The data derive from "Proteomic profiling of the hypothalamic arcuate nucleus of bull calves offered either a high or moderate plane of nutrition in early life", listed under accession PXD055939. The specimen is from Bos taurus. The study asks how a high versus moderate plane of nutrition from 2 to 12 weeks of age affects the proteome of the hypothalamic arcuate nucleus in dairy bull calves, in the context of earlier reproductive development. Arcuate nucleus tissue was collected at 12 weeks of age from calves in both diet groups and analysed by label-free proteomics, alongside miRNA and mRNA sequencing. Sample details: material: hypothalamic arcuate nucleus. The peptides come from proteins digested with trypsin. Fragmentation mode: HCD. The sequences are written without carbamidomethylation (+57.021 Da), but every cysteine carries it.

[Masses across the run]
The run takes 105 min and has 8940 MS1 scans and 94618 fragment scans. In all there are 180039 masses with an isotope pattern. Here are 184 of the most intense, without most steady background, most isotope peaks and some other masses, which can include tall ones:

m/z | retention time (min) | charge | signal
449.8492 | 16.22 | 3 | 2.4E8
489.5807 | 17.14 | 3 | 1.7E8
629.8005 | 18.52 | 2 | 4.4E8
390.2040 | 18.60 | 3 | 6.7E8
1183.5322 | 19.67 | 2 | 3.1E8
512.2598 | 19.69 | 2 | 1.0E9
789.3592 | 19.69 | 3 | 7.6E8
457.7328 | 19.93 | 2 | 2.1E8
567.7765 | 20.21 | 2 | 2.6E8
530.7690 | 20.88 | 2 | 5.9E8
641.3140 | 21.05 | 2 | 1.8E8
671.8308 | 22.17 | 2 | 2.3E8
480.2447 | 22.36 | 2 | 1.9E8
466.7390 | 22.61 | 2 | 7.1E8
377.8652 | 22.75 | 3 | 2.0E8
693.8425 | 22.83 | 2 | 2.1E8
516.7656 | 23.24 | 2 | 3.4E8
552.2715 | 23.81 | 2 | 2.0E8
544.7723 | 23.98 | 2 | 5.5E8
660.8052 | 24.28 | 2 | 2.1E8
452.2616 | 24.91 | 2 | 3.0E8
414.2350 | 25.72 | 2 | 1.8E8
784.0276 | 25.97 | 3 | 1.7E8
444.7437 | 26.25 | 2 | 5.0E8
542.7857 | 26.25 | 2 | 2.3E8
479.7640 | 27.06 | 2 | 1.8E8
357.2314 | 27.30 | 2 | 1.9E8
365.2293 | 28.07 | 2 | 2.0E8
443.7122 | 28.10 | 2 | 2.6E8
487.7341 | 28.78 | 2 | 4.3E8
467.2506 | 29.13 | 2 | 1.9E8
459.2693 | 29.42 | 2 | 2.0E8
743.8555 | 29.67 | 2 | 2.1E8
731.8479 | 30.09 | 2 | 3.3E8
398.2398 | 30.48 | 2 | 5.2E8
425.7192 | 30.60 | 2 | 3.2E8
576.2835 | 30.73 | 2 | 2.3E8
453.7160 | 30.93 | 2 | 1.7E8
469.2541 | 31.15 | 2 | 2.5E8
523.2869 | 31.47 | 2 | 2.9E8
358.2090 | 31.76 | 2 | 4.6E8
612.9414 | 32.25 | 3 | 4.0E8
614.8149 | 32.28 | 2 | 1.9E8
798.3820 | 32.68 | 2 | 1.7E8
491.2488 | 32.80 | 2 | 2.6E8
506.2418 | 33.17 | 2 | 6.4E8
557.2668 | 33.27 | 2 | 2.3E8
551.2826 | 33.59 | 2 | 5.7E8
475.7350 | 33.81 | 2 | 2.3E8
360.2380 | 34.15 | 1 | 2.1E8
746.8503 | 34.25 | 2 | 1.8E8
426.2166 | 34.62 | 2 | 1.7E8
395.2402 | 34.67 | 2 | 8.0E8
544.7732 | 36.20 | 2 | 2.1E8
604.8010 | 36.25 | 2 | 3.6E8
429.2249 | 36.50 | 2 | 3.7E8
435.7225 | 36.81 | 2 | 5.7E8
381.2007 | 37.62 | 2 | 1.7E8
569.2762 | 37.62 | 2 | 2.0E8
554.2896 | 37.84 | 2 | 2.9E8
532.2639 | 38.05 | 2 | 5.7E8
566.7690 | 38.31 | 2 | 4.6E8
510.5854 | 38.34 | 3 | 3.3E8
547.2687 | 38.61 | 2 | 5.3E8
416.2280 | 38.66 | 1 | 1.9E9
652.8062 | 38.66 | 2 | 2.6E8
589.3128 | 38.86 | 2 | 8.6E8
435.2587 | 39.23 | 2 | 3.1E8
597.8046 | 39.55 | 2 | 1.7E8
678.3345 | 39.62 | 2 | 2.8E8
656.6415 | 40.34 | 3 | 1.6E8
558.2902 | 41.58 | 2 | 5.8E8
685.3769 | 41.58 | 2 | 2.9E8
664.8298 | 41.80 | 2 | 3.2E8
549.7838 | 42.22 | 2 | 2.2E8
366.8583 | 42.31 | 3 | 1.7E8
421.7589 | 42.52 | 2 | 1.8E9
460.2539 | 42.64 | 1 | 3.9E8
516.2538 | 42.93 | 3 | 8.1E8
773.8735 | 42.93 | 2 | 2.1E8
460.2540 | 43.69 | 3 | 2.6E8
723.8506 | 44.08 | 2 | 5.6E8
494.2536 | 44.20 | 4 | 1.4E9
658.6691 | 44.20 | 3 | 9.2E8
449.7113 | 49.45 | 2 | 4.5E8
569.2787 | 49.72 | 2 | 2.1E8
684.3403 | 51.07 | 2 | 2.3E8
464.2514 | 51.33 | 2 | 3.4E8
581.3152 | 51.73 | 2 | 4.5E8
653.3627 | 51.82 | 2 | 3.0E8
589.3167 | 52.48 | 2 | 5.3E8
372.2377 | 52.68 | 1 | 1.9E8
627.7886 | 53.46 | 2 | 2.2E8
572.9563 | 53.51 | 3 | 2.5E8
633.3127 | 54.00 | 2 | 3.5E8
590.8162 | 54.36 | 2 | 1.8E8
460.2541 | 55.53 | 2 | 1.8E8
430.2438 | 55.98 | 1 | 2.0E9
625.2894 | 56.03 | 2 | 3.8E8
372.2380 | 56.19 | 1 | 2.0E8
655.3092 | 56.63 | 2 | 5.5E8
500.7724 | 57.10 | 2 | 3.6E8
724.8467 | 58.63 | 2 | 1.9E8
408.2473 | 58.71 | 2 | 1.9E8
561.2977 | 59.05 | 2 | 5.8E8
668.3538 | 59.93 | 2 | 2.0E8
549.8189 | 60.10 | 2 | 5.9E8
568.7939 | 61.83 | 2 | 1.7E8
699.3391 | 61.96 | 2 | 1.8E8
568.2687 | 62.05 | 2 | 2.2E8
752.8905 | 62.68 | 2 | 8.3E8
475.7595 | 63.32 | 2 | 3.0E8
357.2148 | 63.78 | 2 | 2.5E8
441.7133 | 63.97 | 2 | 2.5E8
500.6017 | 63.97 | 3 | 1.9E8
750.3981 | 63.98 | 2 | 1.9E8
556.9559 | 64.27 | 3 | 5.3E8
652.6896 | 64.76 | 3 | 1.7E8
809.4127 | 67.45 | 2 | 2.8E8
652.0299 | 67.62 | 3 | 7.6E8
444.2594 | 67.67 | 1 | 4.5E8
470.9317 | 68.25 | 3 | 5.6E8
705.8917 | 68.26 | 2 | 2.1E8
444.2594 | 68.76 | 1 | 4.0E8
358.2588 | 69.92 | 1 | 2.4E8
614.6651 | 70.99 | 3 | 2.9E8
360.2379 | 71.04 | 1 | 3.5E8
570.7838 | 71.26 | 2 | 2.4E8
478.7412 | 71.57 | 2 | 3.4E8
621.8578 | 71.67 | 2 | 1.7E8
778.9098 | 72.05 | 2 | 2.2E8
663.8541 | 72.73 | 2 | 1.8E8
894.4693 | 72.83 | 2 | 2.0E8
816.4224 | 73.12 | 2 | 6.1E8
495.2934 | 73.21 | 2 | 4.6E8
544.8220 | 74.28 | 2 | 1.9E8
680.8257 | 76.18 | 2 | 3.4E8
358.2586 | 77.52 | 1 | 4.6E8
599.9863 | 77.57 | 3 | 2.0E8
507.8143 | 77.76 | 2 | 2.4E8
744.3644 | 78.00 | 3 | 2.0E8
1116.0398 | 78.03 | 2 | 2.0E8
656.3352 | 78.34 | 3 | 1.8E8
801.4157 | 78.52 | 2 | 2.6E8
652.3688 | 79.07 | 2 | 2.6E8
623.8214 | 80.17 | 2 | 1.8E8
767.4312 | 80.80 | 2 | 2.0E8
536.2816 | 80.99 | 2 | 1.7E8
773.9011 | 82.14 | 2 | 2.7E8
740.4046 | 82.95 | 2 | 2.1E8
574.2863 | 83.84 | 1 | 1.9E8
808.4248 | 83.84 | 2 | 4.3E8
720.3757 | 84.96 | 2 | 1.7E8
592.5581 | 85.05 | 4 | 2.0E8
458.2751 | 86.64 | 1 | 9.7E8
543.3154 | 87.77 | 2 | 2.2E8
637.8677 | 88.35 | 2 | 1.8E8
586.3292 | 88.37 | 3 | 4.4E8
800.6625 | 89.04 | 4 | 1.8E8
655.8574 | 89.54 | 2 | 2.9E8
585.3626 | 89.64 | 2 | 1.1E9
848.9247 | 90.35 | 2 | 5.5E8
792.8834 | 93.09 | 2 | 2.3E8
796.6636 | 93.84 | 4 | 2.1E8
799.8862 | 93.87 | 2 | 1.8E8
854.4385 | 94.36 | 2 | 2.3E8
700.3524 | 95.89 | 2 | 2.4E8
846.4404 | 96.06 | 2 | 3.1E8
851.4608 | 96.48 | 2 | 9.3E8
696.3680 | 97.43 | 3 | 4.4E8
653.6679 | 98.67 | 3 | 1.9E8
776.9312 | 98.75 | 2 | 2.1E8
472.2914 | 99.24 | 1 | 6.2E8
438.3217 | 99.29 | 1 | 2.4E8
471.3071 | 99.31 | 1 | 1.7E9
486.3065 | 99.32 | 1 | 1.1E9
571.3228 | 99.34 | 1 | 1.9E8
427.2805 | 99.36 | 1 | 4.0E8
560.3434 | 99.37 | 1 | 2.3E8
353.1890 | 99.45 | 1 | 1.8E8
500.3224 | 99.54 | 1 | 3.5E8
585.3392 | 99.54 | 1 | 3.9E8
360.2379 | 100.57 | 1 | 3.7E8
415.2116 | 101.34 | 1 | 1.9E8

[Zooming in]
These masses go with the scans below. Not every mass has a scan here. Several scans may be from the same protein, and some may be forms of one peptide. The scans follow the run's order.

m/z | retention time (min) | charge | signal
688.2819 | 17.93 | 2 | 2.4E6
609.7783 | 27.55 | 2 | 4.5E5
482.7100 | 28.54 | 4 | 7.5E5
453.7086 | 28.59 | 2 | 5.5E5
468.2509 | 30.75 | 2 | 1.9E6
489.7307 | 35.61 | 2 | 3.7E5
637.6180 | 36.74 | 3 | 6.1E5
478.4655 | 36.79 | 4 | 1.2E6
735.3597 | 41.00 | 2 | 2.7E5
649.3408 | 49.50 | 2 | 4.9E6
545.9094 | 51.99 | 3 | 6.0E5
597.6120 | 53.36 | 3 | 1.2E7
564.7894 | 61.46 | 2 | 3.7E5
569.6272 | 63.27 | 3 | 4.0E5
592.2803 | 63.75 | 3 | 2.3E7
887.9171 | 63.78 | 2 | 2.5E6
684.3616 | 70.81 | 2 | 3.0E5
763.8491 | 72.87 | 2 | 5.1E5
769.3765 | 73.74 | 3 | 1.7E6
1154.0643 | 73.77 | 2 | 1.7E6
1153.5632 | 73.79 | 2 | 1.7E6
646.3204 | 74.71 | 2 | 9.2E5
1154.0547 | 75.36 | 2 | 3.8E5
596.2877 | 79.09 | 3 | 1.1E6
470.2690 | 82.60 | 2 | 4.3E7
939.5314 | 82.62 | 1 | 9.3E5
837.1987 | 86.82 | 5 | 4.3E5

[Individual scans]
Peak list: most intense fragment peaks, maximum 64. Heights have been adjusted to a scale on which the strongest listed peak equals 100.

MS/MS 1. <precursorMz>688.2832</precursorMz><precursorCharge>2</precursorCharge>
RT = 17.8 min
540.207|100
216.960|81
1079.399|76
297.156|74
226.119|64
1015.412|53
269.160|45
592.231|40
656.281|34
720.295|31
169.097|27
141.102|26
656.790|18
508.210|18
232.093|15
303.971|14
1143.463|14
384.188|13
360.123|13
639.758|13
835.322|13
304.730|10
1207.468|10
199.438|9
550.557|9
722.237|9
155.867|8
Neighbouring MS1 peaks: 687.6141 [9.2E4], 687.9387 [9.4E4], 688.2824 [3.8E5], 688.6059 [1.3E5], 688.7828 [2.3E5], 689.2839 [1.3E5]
Ion assignments: y4 = 592.231; y5 +Q = 720.295; y6 +D = 835.322; y8 +PM[Oxidation] = 1079.399; y8^2 = 540.207; y10 +GA = 1207.468; y11^2 +A = 639.758; b2 +PA = 169.097; b3 +G = 226.119; b4 +A = 297.156; b7 +PM[Oxidation]D = 656.281; y8-64 = 1015.412; y8-64^2 = 508.210; y10-64 = 1143.463; a2 = 141.102; a4 = 269.160; PM[Oxidation]D internal = 360.123
Rank 1: PAGAPM[Oxidation]DQPCCR
Estimated confidence: moderate
Could also be: PAGAP[Oxidation]MDQPCCR (very weak)
Source protein: SH3 domain containing GRB2 like 2, endophilin A1 (SH3GL2, Q08DX1)

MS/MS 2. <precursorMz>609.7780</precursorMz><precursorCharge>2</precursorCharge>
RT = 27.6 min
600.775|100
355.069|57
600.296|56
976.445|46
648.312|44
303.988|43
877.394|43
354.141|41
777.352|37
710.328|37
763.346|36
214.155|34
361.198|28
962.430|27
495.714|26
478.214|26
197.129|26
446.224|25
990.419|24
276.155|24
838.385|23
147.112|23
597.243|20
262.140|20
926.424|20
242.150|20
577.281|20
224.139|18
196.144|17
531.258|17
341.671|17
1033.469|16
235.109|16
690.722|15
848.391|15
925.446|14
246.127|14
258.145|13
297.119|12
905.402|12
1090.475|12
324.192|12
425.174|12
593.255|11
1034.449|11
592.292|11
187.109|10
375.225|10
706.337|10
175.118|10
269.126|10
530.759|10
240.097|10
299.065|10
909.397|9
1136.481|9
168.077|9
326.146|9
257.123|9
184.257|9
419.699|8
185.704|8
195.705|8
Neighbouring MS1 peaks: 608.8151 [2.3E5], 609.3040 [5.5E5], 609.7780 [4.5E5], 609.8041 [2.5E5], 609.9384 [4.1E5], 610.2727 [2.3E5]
Ion assignments: y1 +R = 175.118; y2 +W = 361.198; y5 +GTE = 648.312; y6 +E = 777.352; y7 +A = 848.391; y8 +G = 905.402; y9 +G = 962.430; y10 +A = 1033.469; y11 +G = 1090.475; b3 +QGA = 257.123; b2-18 = 168.077; b3-17 = 240.097; b4-17 = 297.119; b5-17 = 354.141; b6-17 = 425.174; p-18^2 = 600.775
Rank 1: QGAGGAEGTEWR
Estimated confidence: very strong
Source protein: Chondroitin sulfate proteoglycan 4 (CSPG4, F1MY84)
Likely interfering peptide: QLVNGEVSDEK [z=2] - y1 = 147.112; b2 = 242.150; y2 = 276.155; y4 = 478.214; y5 = 577.281; y7 = 763.346; y8 = 877.394

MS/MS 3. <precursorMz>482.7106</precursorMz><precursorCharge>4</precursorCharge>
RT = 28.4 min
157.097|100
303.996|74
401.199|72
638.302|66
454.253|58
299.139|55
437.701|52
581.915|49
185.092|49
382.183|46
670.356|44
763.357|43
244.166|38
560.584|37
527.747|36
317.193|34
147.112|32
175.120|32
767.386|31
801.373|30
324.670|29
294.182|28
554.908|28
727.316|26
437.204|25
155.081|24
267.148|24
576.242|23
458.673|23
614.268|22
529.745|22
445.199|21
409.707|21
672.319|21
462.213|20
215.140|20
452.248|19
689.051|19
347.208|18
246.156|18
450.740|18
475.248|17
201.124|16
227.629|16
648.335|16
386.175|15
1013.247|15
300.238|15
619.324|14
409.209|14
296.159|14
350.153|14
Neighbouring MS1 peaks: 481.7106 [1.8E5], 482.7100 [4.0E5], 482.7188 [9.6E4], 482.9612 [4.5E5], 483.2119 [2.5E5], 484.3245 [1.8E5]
Ion assignments: y1 +R = 175.120; y2 +A = 246.156; y3 +A = 317.193; y4 +H = 454.253; y4^2 = 227.629; y5^2 +H = 296.159; y6 +G = 648.335; y6^2 = 324.670; y7 +D = 763.357; y7^2 = 382.183; y9^2 +YQ = 527.747; y15^3 = 581.915; y16^3 +P = 614.268; b2 +SP = 185.092; b5 +PGL = 452.248; b7 +CN[Deamidated] = 727.316; y8-18^2 = 437.204; y8-17^2 = 437.701; a2 = 157.097; PG internal = 155.081
Rank 1: SPPGLCN[Deamidated]M[Oxidation]YQDGHHAAR
Estimated confidence: weak
Could also be: SPP[Oxidation]GLCN[Deamidated]MYQDGHHAAR (weak)
Source protein: Myelin basic protein (MBP, A0ABI0P6E6)

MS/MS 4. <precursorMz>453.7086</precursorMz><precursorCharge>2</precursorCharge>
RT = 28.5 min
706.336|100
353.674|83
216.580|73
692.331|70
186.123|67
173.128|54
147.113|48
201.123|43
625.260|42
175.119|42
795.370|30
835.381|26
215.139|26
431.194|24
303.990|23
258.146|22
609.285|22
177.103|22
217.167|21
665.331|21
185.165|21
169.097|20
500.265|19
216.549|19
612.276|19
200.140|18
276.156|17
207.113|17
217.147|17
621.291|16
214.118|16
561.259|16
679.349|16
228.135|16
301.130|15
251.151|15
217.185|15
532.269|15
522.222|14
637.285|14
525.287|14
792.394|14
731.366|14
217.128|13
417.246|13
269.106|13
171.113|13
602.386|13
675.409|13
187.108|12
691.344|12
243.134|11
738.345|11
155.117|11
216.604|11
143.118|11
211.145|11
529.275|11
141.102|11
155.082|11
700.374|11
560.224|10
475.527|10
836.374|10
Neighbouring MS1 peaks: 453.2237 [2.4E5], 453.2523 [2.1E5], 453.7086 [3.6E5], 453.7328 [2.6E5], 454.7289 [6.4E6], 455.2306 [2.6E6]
Ion assignments: none
Rank 1: not identified

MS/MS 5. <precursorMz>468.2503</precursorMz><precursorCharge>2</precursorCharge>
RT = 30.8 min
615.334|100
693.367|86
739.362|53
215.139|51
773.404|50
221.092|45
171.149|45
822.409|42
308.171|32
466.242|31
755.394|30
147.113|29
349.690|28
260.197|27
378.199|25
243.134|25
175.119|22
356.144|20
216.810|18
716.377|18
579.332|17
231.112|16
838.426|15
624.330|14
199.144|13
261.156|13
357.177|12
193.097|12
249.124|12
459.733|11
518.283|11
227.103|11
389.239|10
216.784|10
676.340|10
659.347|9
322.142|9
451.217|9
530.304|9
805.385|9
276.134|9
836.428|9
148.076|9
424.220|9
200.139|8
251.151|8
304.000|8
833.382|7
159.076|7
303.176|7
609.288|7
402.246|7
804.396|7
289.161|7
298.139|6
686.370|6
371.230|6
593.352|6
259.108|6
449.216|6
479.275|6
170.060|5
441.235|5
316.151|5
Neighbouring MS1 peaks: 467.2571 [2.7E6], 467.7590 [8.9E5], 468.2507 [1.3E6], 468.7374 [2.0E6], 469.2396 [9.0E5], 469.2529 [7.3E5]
Ion assignments: y1 +R = 175.119; y2 +Q = 303.176; y3 +Y = 466.242; y4 +I = 579.332; y5 +N = 693.367; y6 +E = 822.409; b2 +IE = 243.134; b3 +N = 357.177; y3-17 = 449.216; y5-17 = 676.340; y6-18 = 804.396; y6-17 = 805.385; a2 = 215.139; p-17^2 = 459.733
Rank 1: IENIYQR
Estimated confidence: very strong
Source protein: Long-chain-fatty-acid--CoA ligase (ACSL1, A0AAA9TPD6)

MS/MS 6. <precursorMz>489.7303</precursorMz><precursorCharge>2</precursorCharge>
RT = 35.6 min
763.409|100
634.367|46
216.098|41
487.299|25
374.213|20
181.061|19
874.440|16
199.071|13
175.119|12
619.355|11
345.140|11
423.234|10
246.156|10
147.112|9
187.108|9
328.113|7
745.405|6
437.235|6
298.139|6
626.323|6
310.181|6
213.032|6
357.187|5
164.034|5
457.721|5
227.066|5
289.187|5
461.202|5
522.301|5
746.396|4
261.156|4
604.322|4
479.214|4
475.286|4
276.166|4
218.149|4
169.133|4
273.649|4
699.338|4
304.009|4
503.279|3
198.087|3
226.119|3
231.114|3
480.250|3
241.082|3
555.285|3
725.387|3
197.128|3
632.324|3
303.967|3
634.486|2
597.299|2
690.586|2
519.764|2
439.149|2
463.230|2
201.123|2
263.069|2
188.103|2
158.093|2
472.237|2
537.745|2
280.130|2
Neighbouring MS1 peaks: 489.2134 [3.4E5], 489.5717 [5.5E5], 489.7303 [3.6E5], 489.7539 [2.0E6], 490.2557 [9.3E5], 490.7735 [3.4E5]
Ion assignments: y1 +R = 175.119; y2 +T = 276.166; y3 +F = 423.234; y4 +V = 522.301; y5 +P = 619.355; y5^2 = 310.181; y1-17 = 158.093; b2-18 = 227.066; b4-18 = 439.149
Rank 1: EDDPVFTR
Estimated confidence: strong
Source protein: Proline rich coiled-coil 2C (PRRC2C, G3X6B2)
Likely interfering peptide: SQEFLQAR [z=2] - b2 = 216.098; y2 = 246.156; b3 = 345.140; y3 = 374.213; y4 = 487.299; y5 = 634.367; y6 = 763.409

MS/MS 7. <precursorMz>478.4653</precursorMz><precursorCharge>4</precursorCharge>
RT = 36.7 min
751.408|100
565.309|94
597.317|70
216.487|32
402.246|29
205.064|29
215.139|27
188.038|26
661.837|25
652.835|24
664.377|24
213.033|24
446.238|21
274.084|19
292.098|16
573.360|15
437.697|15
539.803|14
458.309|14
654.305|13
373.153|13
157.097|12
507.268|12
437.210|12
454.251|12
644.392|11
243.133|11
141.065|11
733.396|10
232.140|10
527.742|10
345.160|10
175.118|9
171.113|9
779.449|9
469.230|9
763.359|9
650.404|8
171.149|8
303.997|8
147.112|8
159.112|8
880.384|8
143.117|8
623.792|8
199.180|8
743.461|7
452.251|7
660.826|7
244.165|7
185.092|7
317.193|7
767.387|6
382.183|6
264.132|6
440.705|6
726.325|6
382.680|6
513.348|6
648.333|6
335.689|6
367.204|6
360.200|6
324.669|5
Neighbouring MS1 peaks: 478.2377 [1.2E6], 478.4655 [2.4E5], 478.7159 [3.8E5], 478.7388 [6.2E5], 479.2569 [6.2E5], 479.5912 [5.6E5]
Ion assignments: y1 +R = 175.118; y3 +AA = 317.193; y4 +H = 454.251; y6 +GH = 648.333; y6^2 = 324.669; y7 +D = 763.359; y7^2 = 382.183; y9^2 +YQ = 527.742; b2 +SP = 185.092; b5 +PGL = 452.251; b7 +CN = 726.325; y8-18^2 = 437.210; y8-17^2 = 437.697; b3-18 = 264.132; a2 = 157.097
Rank 1: SPPGLCNMYQDGHHAAR
Estimated confidence: strong
Source protein: Myelin basic protein (MBP, A0ABI0P6E6)
Likely interfering peptide: GM[Oxidation]SVYGLGR [z=2] - b2 = 205.064; y2 = 232.140; b3 = 292.098; y4 = 402.246; y5 = 565.309; y6 = 664.377; y7 = 751.408

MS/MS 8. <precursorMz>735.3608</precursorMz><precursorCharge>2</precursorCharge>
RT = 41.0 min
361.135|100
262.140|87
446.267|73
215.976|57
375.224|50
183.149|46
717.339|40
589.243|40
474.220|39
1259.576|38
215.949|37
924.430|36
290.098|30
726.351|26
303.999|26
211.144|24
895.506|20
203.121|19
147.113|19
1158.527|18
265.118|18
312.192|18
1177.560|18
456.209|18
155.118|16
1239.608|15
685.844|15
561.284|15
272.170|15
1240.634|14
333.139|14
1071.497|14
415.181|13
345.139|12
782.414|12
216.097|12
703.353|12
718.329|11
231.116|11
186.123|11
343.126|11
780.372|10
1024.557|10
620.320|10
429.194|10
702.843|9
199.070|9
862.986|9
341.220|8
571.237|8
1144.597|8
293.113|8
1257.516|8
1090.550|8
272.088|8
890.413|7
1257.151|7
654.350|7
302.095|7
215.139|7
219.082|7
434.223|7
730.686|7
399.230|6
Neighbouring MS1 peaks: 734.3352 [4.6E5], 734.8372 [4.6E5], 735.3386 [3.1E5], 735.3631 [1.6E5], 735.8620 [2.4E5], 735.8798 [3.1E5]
Ion assignments: y1 +K = 147.113; y4 +EGT = 434.223; y8 = 780.372; y10 +GS = 924.430; y11 +F = 1071.497; y12 +S = 1158.527; y13 +T = 1259.576; b2 +PL = 211.144; b3 +T = 312.192; a2 = 183.149; p-18^2 = 726.351; GSA internal = 216.097; SSEG internal = 361.135
Rank 1: PLTSFGSATSSEGTK
Estimated confidence: very strong
Source protein: Proline rich coiled-coil 2C (PRRC2C, G3X6B2)

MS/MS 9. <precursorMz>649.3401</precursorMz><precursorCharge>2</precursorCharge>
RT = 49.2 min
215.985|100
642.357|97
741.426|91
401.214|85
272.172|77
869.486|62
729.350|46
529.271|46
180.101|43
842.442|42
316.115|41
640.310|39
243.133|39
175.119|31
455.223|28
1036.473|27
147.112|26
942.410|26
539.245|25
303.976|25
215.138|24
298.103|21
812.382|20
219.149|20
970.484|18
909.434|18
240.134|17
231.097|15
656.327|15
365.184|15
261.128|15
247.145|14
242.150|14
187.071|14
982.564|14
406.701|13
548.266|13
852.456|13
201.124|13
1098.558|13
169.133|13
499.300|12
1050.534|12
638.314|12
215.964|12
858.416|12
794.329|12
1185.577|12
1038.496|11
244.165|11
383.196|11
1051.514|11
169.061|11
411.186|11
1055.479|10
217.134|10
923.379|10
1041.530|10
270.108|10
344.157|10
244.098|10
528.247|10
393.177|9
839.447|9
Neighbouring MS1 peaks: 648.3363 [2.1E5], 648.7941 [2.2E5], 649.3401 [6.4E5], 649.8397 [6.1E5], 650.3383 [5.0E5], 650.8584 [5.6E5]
Ion assignments: y1 +R = 175.119; y3 +PE = 401.214; y4 +Q = 529.271; y5 +I = 642.357; y6 +V = 741.426; y7 +Q = 869.486; y8 +L = 982.564; b2 +EG = 187.071; b3 +E = 316.115; b6 +LQV = 656.327; y7-17 = 852.456; b2-18 = 169.061; b3-18 = 298.103; b4-18 = 411.186; b5-18 = 539.245; b6-18 = 638.314
Rank 1: EGELQVIQPER
Estimated confidence: very strong
Source protein: Signal regulatory protein alpha (SIRPA, A0A3Q1M4J0)

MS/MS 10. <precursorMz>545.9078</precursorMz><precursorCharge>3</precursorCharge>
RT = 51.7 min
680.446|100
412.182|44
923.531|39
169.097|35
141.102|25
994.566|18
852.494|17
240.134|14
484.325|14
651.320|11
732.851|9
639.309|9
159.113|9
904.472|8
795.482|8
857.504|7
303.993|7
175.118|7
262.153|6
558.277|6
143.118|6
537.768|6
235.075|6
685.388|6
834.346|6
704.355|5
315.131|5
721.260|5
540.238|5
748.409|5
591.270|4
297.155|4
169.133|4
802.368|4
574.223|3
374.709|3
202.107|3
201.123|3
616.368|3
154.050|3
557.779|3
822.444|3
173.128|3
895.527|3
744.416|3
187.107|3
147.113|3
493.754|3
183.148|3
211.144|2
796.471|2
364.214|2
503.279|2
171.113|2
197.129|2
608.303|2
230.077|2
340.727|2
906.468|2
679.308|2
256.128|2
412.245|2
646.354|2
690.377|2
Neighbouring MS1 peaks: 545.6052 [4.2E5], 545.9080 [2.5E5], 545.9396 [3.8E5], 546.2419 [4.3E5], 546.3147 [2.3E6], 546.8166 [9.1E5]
Ion assignments: y1 +R = 175.118; y2 +S = 262.153; y4 +YD = 540.238; y5 +V = 639.309; y6 +Y = 802.368; b5 = 574.223; b6 +M[Oxidation] = 721.260; b7 +L = 834.346
Rank 1: AHSDYM[Oxidation]LYVYDSR
Estimated confidence: strong
Source protein: Cell adhesion molecule 1 (CADM1, Q2TBL2)

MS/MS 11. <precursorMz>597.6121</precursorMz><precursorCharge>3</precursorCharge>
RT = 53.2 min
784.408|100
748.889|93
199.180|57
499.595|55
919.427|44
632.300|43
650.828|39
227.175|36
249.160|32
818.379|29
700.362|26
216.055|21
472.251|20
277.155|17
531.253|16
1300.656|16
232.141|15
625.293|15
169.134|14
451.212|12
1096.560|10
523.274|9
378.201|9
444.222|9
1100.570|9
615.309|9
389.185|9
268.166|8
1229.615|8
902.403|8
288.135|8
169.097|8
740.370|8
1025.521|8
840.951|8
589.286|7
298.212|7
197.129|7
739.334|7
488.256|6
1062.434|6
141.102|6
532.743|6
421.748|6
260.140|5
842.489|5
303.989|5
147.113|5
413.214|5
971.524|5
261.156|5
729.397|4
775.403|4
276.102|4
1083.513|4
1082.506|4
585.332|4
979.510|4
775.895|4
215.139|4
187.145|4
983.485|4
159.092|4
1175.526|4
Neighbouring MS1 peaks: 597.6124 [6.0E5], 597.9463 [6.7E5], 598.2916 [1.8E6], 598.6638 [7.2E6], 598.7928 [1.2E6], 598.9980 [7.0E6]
Ion assignments: y1 +K = 147.113; y3 +HE = 413.214; y5 +PD = 625.293; y6 +N = 739.334; y7 +Y = 902.403; y8 +C = 1062.434; y9 +L = 1175.526; b2 +M[Oxidation]Q = 276.102; b3 +L = 389.185; b4 +V = 488.256; b6 +QL = 729.397
Rank 1: M[Oxidation]QLVQLCYNPDHEK
Estimated confidence: strong
Source protein: Glutathione S-transferase (GSTM3, Q2KIV8)

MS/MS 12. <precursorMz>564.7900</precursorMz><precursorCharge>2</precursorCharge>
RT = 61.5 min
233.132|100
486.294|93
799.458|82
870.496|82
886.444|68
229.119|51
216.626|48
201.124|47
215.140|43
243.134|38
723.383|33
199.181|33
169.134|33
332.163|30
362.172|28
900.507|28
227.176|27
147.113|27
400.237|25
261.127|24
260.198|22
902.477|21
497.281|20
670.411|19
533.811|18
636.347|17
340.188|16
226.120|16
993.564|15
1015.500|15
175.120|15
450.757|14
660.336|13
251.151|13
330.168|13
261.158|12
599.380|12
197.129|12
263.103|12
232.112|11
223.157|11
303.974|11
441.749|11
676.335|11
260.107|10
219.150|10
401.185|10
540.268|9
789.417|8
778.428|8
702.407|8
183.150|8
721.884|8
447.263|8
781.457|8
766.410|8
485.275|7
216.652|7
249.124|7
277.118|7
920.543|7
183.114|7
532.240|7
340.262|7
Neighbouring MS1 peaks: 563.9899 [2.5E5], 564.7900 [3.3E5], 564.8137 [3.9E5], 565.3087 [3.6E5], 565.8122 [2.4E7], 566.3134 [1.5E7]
Ion assignments: y1 +R = 175.120; y5 = 636.347; y6 +S = 723.383; y7 +Y = 886.444; b2 +LE = 243.134; a2 = 215.140
Rank 1: LEYSSFNIR
Estimated confidence: strong
Source protein: Acylphosphatase-2 (ACYP2, P07033)
Likely interfering peptide: VETPLEEAIK [z=2] - y1 = 147.113; b2 = 229.119; y2 = 260.198; b3 = 330.168; y6 = 702.407; y7 = 799.458; y8 = 900.507

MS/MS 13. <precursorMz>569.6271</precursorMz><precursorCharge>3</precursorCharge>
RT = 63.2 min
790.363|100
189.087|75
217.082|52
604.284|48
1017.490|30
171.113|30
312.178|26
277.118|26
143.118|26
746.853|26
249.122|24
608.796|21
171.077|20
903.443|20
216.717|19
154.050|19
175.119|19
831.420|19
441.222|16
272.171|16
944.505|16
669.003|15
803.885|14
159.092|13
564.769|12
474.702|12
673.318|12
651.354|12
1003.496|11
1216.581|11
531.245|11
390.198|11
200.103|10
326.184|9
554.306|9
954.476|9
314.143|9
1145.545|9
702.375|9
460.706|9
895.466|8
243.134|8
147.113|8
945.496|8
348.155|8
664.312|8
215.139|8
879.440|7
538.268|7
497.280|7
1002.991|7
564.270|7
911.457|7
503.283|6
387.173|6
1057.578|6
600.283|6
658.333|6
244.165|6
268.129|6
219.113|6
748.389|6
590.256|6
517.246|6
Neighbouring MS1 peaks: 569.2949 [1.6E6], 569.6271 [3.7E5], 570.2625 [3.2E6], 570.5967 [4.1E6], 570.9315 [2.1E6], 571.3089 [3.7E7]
Ion assignments: y1 +R = 175.119; y2 +P = 272.171; y5 +PAG = 497.280; y6 +G = 554.306; y7 +P = 651.354; y7^2 = 326.184; b5 = 658.333
Rank 1: LPHYFPVDSPGPAGPR
Estimated confidence: strong
Source protein: Mono-ADP ribosylhydrolase 1 (MACROD1, A0A3Q1M2P0)
Likely interfering peptide: SEFEAQNIWYEHR [z=3] - b2 = 217.082; y2 = 312.178; y3 = 441.222; y4 = 604.284; y5 = 790.363; y6 = 903.443; y7 = 1017.490; y8 = 1145.545; y9 = 1216.581

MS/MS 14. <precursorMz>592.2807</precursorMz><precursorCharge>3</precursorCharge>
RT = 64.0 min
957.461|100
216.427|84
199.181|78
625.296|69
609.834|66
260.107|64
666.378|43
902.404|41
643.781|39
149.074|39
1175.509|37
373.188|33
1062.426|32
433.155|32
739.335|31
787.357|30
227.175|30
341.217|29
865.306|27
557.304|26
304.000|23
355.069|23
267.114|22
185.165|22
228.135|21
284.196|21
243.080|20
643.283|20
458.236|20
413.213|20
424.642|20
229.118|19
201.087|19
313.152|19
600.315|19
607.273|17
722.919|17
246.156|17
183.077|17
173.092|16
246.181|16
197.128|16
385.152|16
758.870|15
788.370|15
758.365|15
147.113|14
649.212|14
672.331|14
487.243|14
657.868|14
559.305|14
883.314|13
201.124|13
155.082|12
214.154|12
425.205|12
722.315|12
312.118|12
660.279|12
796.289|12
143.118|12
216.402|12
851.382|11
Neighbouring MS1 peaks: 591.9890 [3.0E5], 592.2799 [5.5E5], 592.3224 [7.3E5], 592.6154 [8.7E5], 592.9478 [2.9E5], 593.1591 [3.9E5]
Against scan 11, this peptide measures about 15.99 Da lighter. The peaks in common include that scan's y1, y3, y5, y6, y7, y8 and y9. Moved by the same mass: scan 11's b2 to 260.107, b3 to 373.188.
Ion assignments: y1 +K = 147.113; y3 +HE = 413.213; y5 +PD = 625.296; y5^2 = 313.152; y6 +N = 739.335; y7 +Y = 902.404; y8 +C = 1062.426; y9 +L = 1175.509; y12^2 +LVQ = 758.365; b2 +MQ = 260.107; b3 +L = 373.188; b5 +VQ = 600.315; y5-18 = 607.273; y6-17 = 722.315; y10-18^2 = 643.283; y10-17^2 = 643.781; b2-17 = 243.080; QLV internal = 341.217; y12^2 isotope = 758.870
Rank 1: MQLVQLCYNPDHEK
Estimated confidence: very strong
Source protein: Glutathione S-transferase (GSTM3, Q2KIV8)

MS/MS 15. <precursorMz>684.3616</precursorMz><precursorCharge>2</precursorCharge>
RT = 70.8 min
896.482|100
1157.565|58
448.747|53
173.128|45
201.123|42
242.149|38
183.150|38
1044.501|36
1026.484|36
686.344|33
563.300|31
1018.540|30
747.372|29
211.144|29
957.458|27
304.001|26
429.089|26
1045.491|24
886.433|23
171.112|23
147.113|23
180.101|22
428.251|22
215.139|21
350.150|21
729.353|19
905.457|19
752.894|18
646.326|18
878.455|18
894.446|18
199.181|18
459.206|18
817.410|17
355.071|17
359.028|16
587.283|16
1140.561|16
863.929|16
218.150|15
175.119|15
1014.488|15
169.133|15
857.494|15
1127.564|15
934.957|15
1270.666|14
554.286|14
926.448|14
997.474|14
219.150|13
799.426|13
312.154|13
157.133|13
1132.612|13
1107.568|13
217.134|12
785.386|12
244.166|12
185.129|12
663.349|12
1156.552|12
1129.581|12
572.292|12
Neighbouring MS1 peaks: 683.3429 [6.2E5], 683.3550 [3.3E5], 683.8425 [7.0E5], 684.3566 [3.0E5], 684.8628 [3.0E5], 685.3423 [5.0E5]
Ion assignments: none
Rank 1: unassigned

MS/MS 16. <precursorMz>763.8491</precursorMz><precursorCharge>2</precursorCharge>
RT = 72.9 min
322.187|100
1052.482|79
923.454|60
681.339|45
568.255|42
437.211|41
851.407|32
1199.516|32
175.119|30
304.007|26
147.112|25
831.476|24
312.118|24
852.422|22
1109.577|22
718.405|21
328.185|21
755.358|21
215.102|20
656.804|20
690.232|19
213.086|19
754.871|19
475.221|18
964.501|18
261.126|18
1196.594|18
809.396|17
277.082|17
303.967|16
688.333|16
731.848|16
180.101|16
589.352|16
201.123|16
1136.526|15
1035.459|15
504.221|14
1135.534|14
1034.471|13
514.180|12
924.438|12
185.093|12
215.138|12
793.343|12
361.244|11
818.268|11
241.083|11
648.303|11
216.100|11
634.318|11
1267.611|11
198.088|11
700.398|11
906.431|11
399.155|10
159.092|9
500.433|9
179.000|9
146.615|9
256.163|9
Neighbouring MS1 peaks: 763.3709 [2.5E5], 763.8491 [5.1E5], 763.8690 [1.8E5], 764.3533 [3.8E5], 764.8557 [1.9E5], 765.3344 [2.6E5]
Ion assignments: y1 +R = 175.119; y2 +F = 322.187; y3 +D = 437.211; y4 +M = 568.255; y5 +I = 681.339; y6 +Q = 809.396; y8 +EN = 1052.482; y9 +M[Oxidation] = 1199.516; y10^2 +I = 656.804; b2 +VD = 215.102; b3 +I = 328.185; b4 +M[Oxidation] = 475.221; y8-18 = 1034.471; y8-17 = 1035.459; p-64^2 = 731.848; IM[Oxidation] internal = 261.126; M[Oxidation]E internal = 277.082
Rank 1: VDIM[Oxidation]ENQIMDFR
Estimated confidence: strong
Source protein: Glutathione S-transferase (GSTM3, Q2KIV8)
Likely interfering peptide: EEASDYLELDTIK [z=2] - y1 = 147.112; y3 = 361.244; y5 = 589.352; y7 = 831.476; y9 = 1109.577

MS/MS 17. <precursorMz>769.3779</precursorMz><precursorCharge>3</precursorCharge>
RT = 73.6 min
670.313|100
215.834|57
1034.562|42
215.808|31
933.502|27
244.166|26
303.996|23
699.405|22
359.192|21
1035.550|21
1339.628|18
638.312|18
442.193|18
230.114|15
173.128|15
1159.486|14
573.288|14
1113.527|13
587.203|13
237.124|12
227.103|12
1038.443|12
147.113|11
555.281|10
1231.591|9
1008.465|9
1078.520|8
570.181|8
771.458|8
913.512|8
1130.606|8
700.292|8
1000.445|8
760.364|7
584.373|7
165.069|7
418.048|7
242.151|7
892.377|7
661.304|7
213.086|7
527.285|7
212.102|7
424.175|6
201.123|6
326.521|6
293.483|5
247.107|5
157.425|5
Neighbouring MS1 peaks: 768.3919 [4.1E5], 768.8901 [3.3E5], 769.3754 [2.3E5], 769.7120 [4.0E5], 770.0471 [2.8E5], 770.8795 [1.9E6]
Ion assignments: y1 +K = 147.113; y2 +P = 244.166; y5 +LNL = 584.373; y6 +D = 699.405; y8 +YA = 933.502; y9 +T = 1034.562; b5 = 573.288; b10 = 1159.486; y10-17 = 1130.606; b2-18 = 213.086; b4-18 = 442.193; b5-18 = 555.281
Rank 1: ETTQIQDNNDITYADLNLPK
Estimated confidence: strong
Source protein: Signal regulatory protein alpha (SIRPA, A0A3Q1M4J0)

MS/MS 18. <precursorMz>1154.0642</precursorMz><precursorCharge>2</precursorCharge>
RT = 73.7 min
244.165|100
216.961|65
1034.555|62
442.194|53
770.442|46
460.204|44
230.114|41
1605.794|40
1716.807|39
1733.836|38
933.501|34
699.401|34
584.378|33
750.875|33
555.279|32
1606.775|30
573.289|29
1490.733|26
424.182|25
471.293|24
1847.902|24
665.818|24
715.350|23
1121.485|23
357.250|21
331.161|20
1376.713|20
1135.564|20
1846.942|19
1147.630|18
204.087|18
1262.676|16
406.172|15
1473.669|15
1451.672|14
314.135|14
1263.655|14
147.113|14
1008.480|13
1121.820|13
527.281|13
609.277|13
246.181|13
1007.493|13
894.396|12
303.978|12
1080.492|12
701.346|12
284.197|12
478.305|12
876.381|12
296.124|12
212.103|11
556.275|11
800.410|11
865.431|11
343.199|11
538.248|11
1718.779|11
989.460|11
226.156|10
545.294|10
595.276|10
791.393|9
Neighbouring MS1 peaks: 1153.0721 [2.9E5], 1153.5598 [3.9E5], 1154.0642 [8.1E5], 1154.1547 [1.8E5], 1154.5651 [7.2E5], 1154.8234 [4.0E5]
Ion assignments: y1 +K = 147.113; y2 +P = 244.165; y3 +L = 357.250; y4 +N = 471.293; y5 +L = 584.378; y6 +D = 699.401; y7 +A = 770.442; y8 +Y = 933.501; y9 +T = 1034.555; y10 +I = 1147.630; y11 +D = 1262.676; y12 +N = 1376.713; y13 +N = 1490.733; y14 +D = 1605.794; y15 +Q = 1733.836; y16 +I = 1846.942; b4 = 460.204; b5 +I = 573.289; b6 +Q = 701.346; y2-18 = 226.156; y15-17 = 1716.807; b3-18 = 314.135; b4-18 = 442.194; b5-18 = 555.279; a5 = 545.294; TQ-18 internal = 212.103; TQ internal = 230.114; TTQ internal = 331.161; TQI internal = 343.199
Rank 1: ETTQIQDNNDITYADLNLPK with an M+1 precursor
Estimated confidence: very strong
Source protein: Signal regulatory protein alpha (SIRPA, A0A3Q1M4J0)

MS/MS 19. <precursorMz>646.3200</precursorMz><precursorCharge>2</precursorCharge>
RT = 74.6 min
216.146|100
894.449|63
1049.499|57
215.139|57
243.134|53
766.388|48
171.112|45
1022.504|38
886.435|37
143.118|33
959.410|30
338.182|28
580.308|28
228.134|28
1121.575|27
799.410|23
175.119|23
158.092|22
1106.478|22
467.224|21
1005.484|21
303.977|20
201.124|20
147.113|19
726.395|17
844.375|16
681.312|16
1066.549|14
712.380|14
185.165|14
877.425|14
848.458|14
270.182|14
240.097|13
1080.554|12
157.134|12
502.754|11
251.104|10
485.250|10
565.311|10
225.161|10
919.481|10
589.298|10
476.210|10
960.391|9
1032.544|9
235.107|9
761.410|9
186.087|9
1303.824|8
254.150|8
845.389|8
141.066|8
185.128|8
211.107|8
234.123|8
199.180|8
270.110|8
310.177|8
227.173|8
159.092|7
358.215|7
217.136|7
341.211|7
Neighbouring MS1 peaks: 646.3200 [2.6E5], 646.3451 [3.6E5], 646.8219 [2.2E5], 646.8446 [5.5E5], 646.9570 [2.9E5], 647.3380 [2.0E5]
Compared with scan 12, the neutral mass is about 163.06 Da heavier. Shared peaks include that scan's b2. Moved by the same mass: that scan's y1 to 338.182 (y2 here), y5 to 799.410 (y6 here), y6 to 886.435 (y7 here), y7 to 1049.499 (y8 here).
Ion assignments: y2 +RY = 338.182; y4 +NI = 565.311; y5 +F = 712.380; y6 +S = 799.410; y7 +S = 886.435; y8 +Y = 1049.499; b2 +LE = 243.134; a2 = 215.139
Rank 1: LEYSSFNIRY
Estimated confidence: very strong
Source protein: Acylphosphatase-2 (ACYP2, P07033)
Likely interfering peptide: AVVQQWLEYR [z=2] - b2 = 171.112; y1 = 175.119; b3 = 270.182; y3 = 467.224; y4 = 580.308; y5 = 766.388; y6 = 894.449; y7 = 1022.504; y8 = 1121.575

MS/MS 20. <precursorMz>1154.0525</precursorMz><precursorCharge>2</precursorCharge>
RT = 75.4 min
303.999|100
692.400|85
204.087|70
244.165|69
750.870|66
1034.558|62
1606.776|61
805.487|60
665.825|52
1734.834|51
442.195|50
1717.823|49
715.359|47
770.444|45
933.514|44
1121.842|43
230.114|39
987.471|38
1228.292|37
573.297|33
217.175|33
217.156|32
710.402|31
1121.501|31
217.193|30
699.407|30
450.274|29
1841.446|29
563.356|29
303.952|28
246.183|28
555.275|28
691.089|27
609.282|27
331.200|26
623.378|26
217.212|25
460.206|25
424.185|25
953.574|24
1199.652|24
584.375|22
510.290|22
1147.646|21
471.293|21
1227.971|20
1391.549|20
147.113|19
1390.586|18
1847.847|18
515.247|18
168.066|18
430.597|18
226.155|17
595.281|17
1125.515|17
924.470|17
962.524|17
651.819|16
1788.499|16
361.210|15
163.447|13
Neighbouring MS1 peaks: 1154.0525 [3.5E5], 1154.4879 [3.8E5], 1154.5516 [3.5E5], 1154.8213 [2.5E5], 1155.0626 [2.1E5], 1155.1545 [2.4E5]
Against scan 17, the neutral mass is about 0.98 Da heavier. The peaks in common include scan 17's b5, y1, y2, y5, y6, y8 and y9.
Ion assignments: y1 +K = 147.113; y2 +P = 244.165; y4 +NL = 471.293; y5 +L = 584.375; y6 +D = 699.407; y7 +A = 770.444; y8 +Y = 933.514; y9 +T = 1034.558; y10 +I = 1147.646; y14 = 1606.776; y15 +Q = 1734.834; y16^2 +I = 924.470; b4 = 460.206; b5 +I = 573.297; y2-18 = 226.155; y15-17 = 1717.823; b4-18 = 442.195; b5-18 = 555.275
Rank 1: ETTQIQDN[Deamidated]NDITYADLNLPK
Estimated confidence: weak
Could also be: ETTQIQDNN[Deamidated]DITYADLNLPK (weak)
Source protein: Signal regulatory protein alpha (SIRPA, A0A3Q1M4J0)

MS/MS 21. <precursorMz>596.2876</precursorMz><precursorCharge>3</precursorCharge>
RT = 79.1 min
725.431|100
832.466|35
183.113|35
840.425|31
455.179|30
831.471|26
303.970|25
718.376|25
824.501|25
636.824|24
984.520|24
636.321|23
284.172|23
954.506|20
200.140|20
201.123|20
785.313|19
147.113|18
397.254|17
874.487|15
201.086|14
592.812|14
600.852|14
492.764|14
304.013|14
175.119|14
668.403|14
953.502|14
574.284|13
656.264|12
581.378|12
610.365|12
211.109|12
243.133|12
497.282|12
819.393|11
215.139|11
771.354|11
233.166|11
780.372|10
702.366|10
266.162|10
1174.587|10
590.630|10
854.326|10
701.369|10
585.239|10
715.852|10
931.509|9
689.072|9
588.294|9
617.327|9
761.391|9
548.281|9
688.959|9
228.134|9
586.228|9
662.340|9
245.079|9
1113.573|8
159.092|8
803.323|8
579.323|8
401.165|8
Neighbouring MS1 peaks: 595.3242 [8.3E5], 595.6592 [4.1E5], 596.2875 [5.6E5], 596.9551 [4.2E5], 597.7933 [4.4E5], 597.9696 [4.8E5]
Ion assignments: y1 +K = 147.113; y2 +H = 284.172; y3 +L = 397.254; y5 +AL = 581.378; y6 +S = 668.403; y7 +G = 725.431; y8 +V = 824.501; y9 +C = 984.520; y9^2 = 492.764; y10 +E = 1113.573; y11^2 +A = 592.812; y13^2 +DM = 715.852; y14^2 +E = 780.372; b2 +QV = 228.134; b7 = 803.323; y2-18 = 266.162; y10-18^2 = 548.281; y14-18^2 = 771.354; b2-17 = 211.109; b4-17 = 455.179; b5-18 = 585.239; b5-17 = 586.228; b6-18 = 656.264; b7-18 = 785.313; a2 = 200.140; AE internal = 201.086; ED internal = 245.079
Rank 1: QVEDMAECVGSALLHK
Estimated confidence: very strong
Source protein: Long-chain-fatty-acid--CoA ligase (ACSL1, A0AAA9TPD6)

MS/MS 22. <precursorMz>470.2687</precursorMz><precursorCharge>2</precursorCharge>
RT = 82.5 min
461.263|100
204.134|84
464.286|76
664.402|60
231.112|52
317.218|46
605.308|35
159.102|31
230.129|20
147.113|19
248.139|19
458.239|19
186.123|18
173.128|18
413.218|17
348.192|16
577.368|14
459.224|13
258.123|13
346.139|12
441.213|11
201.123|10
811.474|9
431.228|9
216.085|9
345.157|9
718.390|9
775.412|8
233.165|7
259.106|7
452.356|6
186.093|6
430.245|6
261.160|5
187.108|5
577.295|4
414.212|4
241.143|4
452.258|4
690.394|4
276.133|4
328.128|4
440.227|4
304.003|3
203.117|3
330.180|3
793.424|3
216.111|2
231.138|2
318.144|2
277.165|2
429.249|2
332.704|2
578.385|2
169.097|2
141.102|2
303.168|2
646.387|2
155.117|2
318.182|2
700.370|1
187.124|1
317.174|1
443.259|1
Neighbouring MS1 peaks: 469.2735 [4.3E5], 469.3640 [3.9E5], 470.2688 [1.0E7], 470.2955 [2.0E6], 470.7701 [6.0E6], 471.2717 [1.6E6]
Ion assignments: y1 +K = 147.113; y2 +G = 204.134; y3 +L = 317.218; y4 +F = 464.286; y5 +L = 577.368; y6 +S = 664.402; y6^2 = 332.704; y7 +F = 811.474; b2 +QF = 276.133; b7 = 793.424; y2-18 = 186.123; y2-17 = 187.108; y6-18 = 646.387; b2-18 = 258.123; b2-17 = 259.106; b3-18 = 345.157; b3-17 = 346.139; b4-18 = 458.239; b4-17 = 459.224; b5-18 = 605.308; b6-18 = 718.390; b7-18 = 775.412; a2 = 248.139; p-18^2 = 461.263; SL-28 internal = 173.128; SL internal = 201.123; LF-28 internal = 233.165; LF internal = 261.160; FLG internal = 318.182; FSL-18 internal = 330.180; FSL internal = 348.192
Rank 1: QFSLFLGK
Estimated confidence: very strong
Source protein: Glutathione S-transferase (GSTM3, Q2KIV8)

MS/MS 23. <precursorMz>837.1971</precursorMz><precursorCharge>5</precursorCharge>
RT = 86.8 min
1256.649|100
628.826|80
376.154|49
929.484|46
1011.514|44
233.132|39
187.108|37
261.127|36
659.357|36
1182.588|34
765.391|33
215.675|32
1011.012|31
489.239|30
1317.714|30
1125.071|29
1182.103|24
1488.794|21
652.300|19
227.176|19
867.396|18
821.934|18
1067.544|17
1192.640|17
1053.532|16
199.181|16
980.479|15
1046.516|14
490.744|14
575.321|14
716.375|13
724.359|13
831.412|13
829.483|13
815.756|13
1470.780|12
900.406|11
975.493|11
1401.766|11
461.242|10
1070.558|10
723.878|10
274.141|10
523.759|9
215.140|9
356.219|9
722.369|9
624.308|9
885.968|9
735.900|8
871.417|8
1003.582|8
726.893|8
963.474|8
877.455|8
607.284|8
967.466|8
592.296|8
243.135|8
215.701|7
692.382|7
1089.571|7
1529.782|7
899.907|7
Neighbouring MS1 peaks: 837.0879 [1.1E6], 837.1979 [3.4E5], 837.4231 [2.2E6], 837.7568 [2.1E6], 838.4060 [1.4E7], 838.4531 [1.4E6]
Ion assignments: y10^2 = 592.296; y12^2 +TY = 724.359; y14^2 +TL = 831.412; y18^2 = 1046.516; y8-17 = 980.479; y8-17^2 = 490.744
Rank 1: AN[Deamidated]EPNNHTEYASIQARPPPVSEDTLTYADLDMVHLNR with an M+2 precursor
Estimated confidence: very weak
Could also be: ANEPNN[Deamidated]HTEYASIQARPPPVSEDTLTYADLDMVHLNR with an M+2 precursor (very weak); ANEPN[Deamidated]NHTEYASIQARPPPVSEDTLTYADLDMVHLNR with an M+2 precursor (very weak)
Source protein: Signal regulatory protein alpha (SIRPA, A0A3Q1M4J0), if the peptide is right

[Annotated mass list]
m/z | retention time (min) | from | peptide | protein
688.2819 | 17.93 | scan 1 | PAGAPM[Oxidation]DQPCCR (site uncertain) | SH3GL2
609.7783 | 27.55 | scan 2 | QGAGGAEGTEWR | CSPG4
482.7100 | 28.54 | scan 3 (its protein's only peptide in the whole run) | SPPGLCN[Deamidated]M[Oxidation]YQDGHHAAR (site uncertain) | MBP (rests on one peptide)
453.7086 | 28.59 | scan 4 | unlabelled | -
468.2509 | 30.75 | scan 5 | IENIYQR | ACSL1
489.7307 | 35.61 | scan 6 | EDDPVFTR | PRRC2C
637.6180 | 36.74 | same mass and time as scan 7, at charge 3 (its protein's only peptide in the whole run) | SPPGLCNMYQDGHHAAR | MBP (rests on one peptide)
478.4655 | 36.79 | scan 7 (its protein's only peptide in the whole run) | SPPGLCNMYQDGHHAAR | MBP (rests on one peptide)
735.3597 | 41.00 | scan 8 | PLTSFGSATSSEGTK | PRRC2C
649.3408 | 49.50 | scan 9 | EGELQVIQPER | SIRPA
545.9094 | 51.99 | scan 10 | AHSDYM[Oxidation]LYVYDSR | CADM1
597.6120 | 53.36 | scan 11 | M[Oxidation]QLVQLCYNPDHEK | GSTM3
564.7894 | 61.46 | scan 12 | LEYSSFNIR | ACYP2
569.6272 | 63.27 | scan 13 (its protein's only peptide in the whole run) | LPHYFPVDSPGPAGPR | MACROD1 (rests on one peptide)
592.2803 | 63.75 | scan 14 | MQLVQLCYNPDHEK | GSTM3
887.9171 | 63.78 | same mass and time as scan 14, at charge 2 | MQLVQLCYNPDHEK | GSTM3
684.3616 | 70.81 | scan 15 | unlabelled | -
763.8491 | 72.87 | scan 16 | VDIM[Oxidation]ENQIMDFR | GSTM3
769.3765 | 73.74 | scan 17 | ETTQIQDNNDITYADLNLPK | SIRPA
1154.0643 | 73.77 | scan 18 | ETTQIQDNNDITYADLNLPK with an M+1 precursor | SIRPA
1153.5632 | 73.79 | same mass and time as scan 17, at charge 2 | ETTQIQDNNDITYADLNLPK | SIRPA
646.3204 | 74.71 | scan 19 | LEYSSFNIRY | ACYP2
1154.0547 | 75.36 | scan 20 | ETTQIQDN[Deamidated]NDITYADLNLPK (site uncertain) | SIRPA
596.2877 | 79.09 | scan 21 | QVEDMAECVGSALLHK | ACSL1
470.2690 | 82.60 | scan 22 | QFSLFLGK | GSTM3
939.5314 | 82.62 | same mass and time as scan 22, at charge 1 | QFSLFLGK | GSTM3
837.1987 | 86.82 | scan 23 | AN[Deamidated]EPNNHTEYASIQARPPPVSEDTLTYADLDMVHLNR with an M+2 precursor (only a guess) | SIRPA, if the peptide is right

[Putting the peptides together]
- Scans 5 and 21: 2 peptides of Long-chain-fatty-acid--CoA ligase (ACSL1, A0AAA9TPD6). These scans cover residues 196-211 and 644-650 of its 769 residues.
- Scans 6 and 8: 2 peptides of Proline rich coiled-coil 2C (PRRC2C, G3X6B2). These scans cover residues 629-636 and 2004-2018 of its 2878 residues.
- Scans 9, 17, 18 and 20: 2 peptides of Signal regulatory protein alpha (SIRPA, A0A3Q1M4J0). These scans cover residues 165-175 and 553-572 of its 640 residues. Scan 23 may belong here too.
- Scans 11, 14, 16 and 22: 3 peptides of Glutathione S-transferase (GSTM3, Q2KIV8). These scans cover residues 101-126 and 141-148 of its 225 residues.
- Scans 12 and 19: 2 peptides of Acylphosphatase-2 (ACYP2, P07033). These scans cover residues 90-99 of its 99 residues.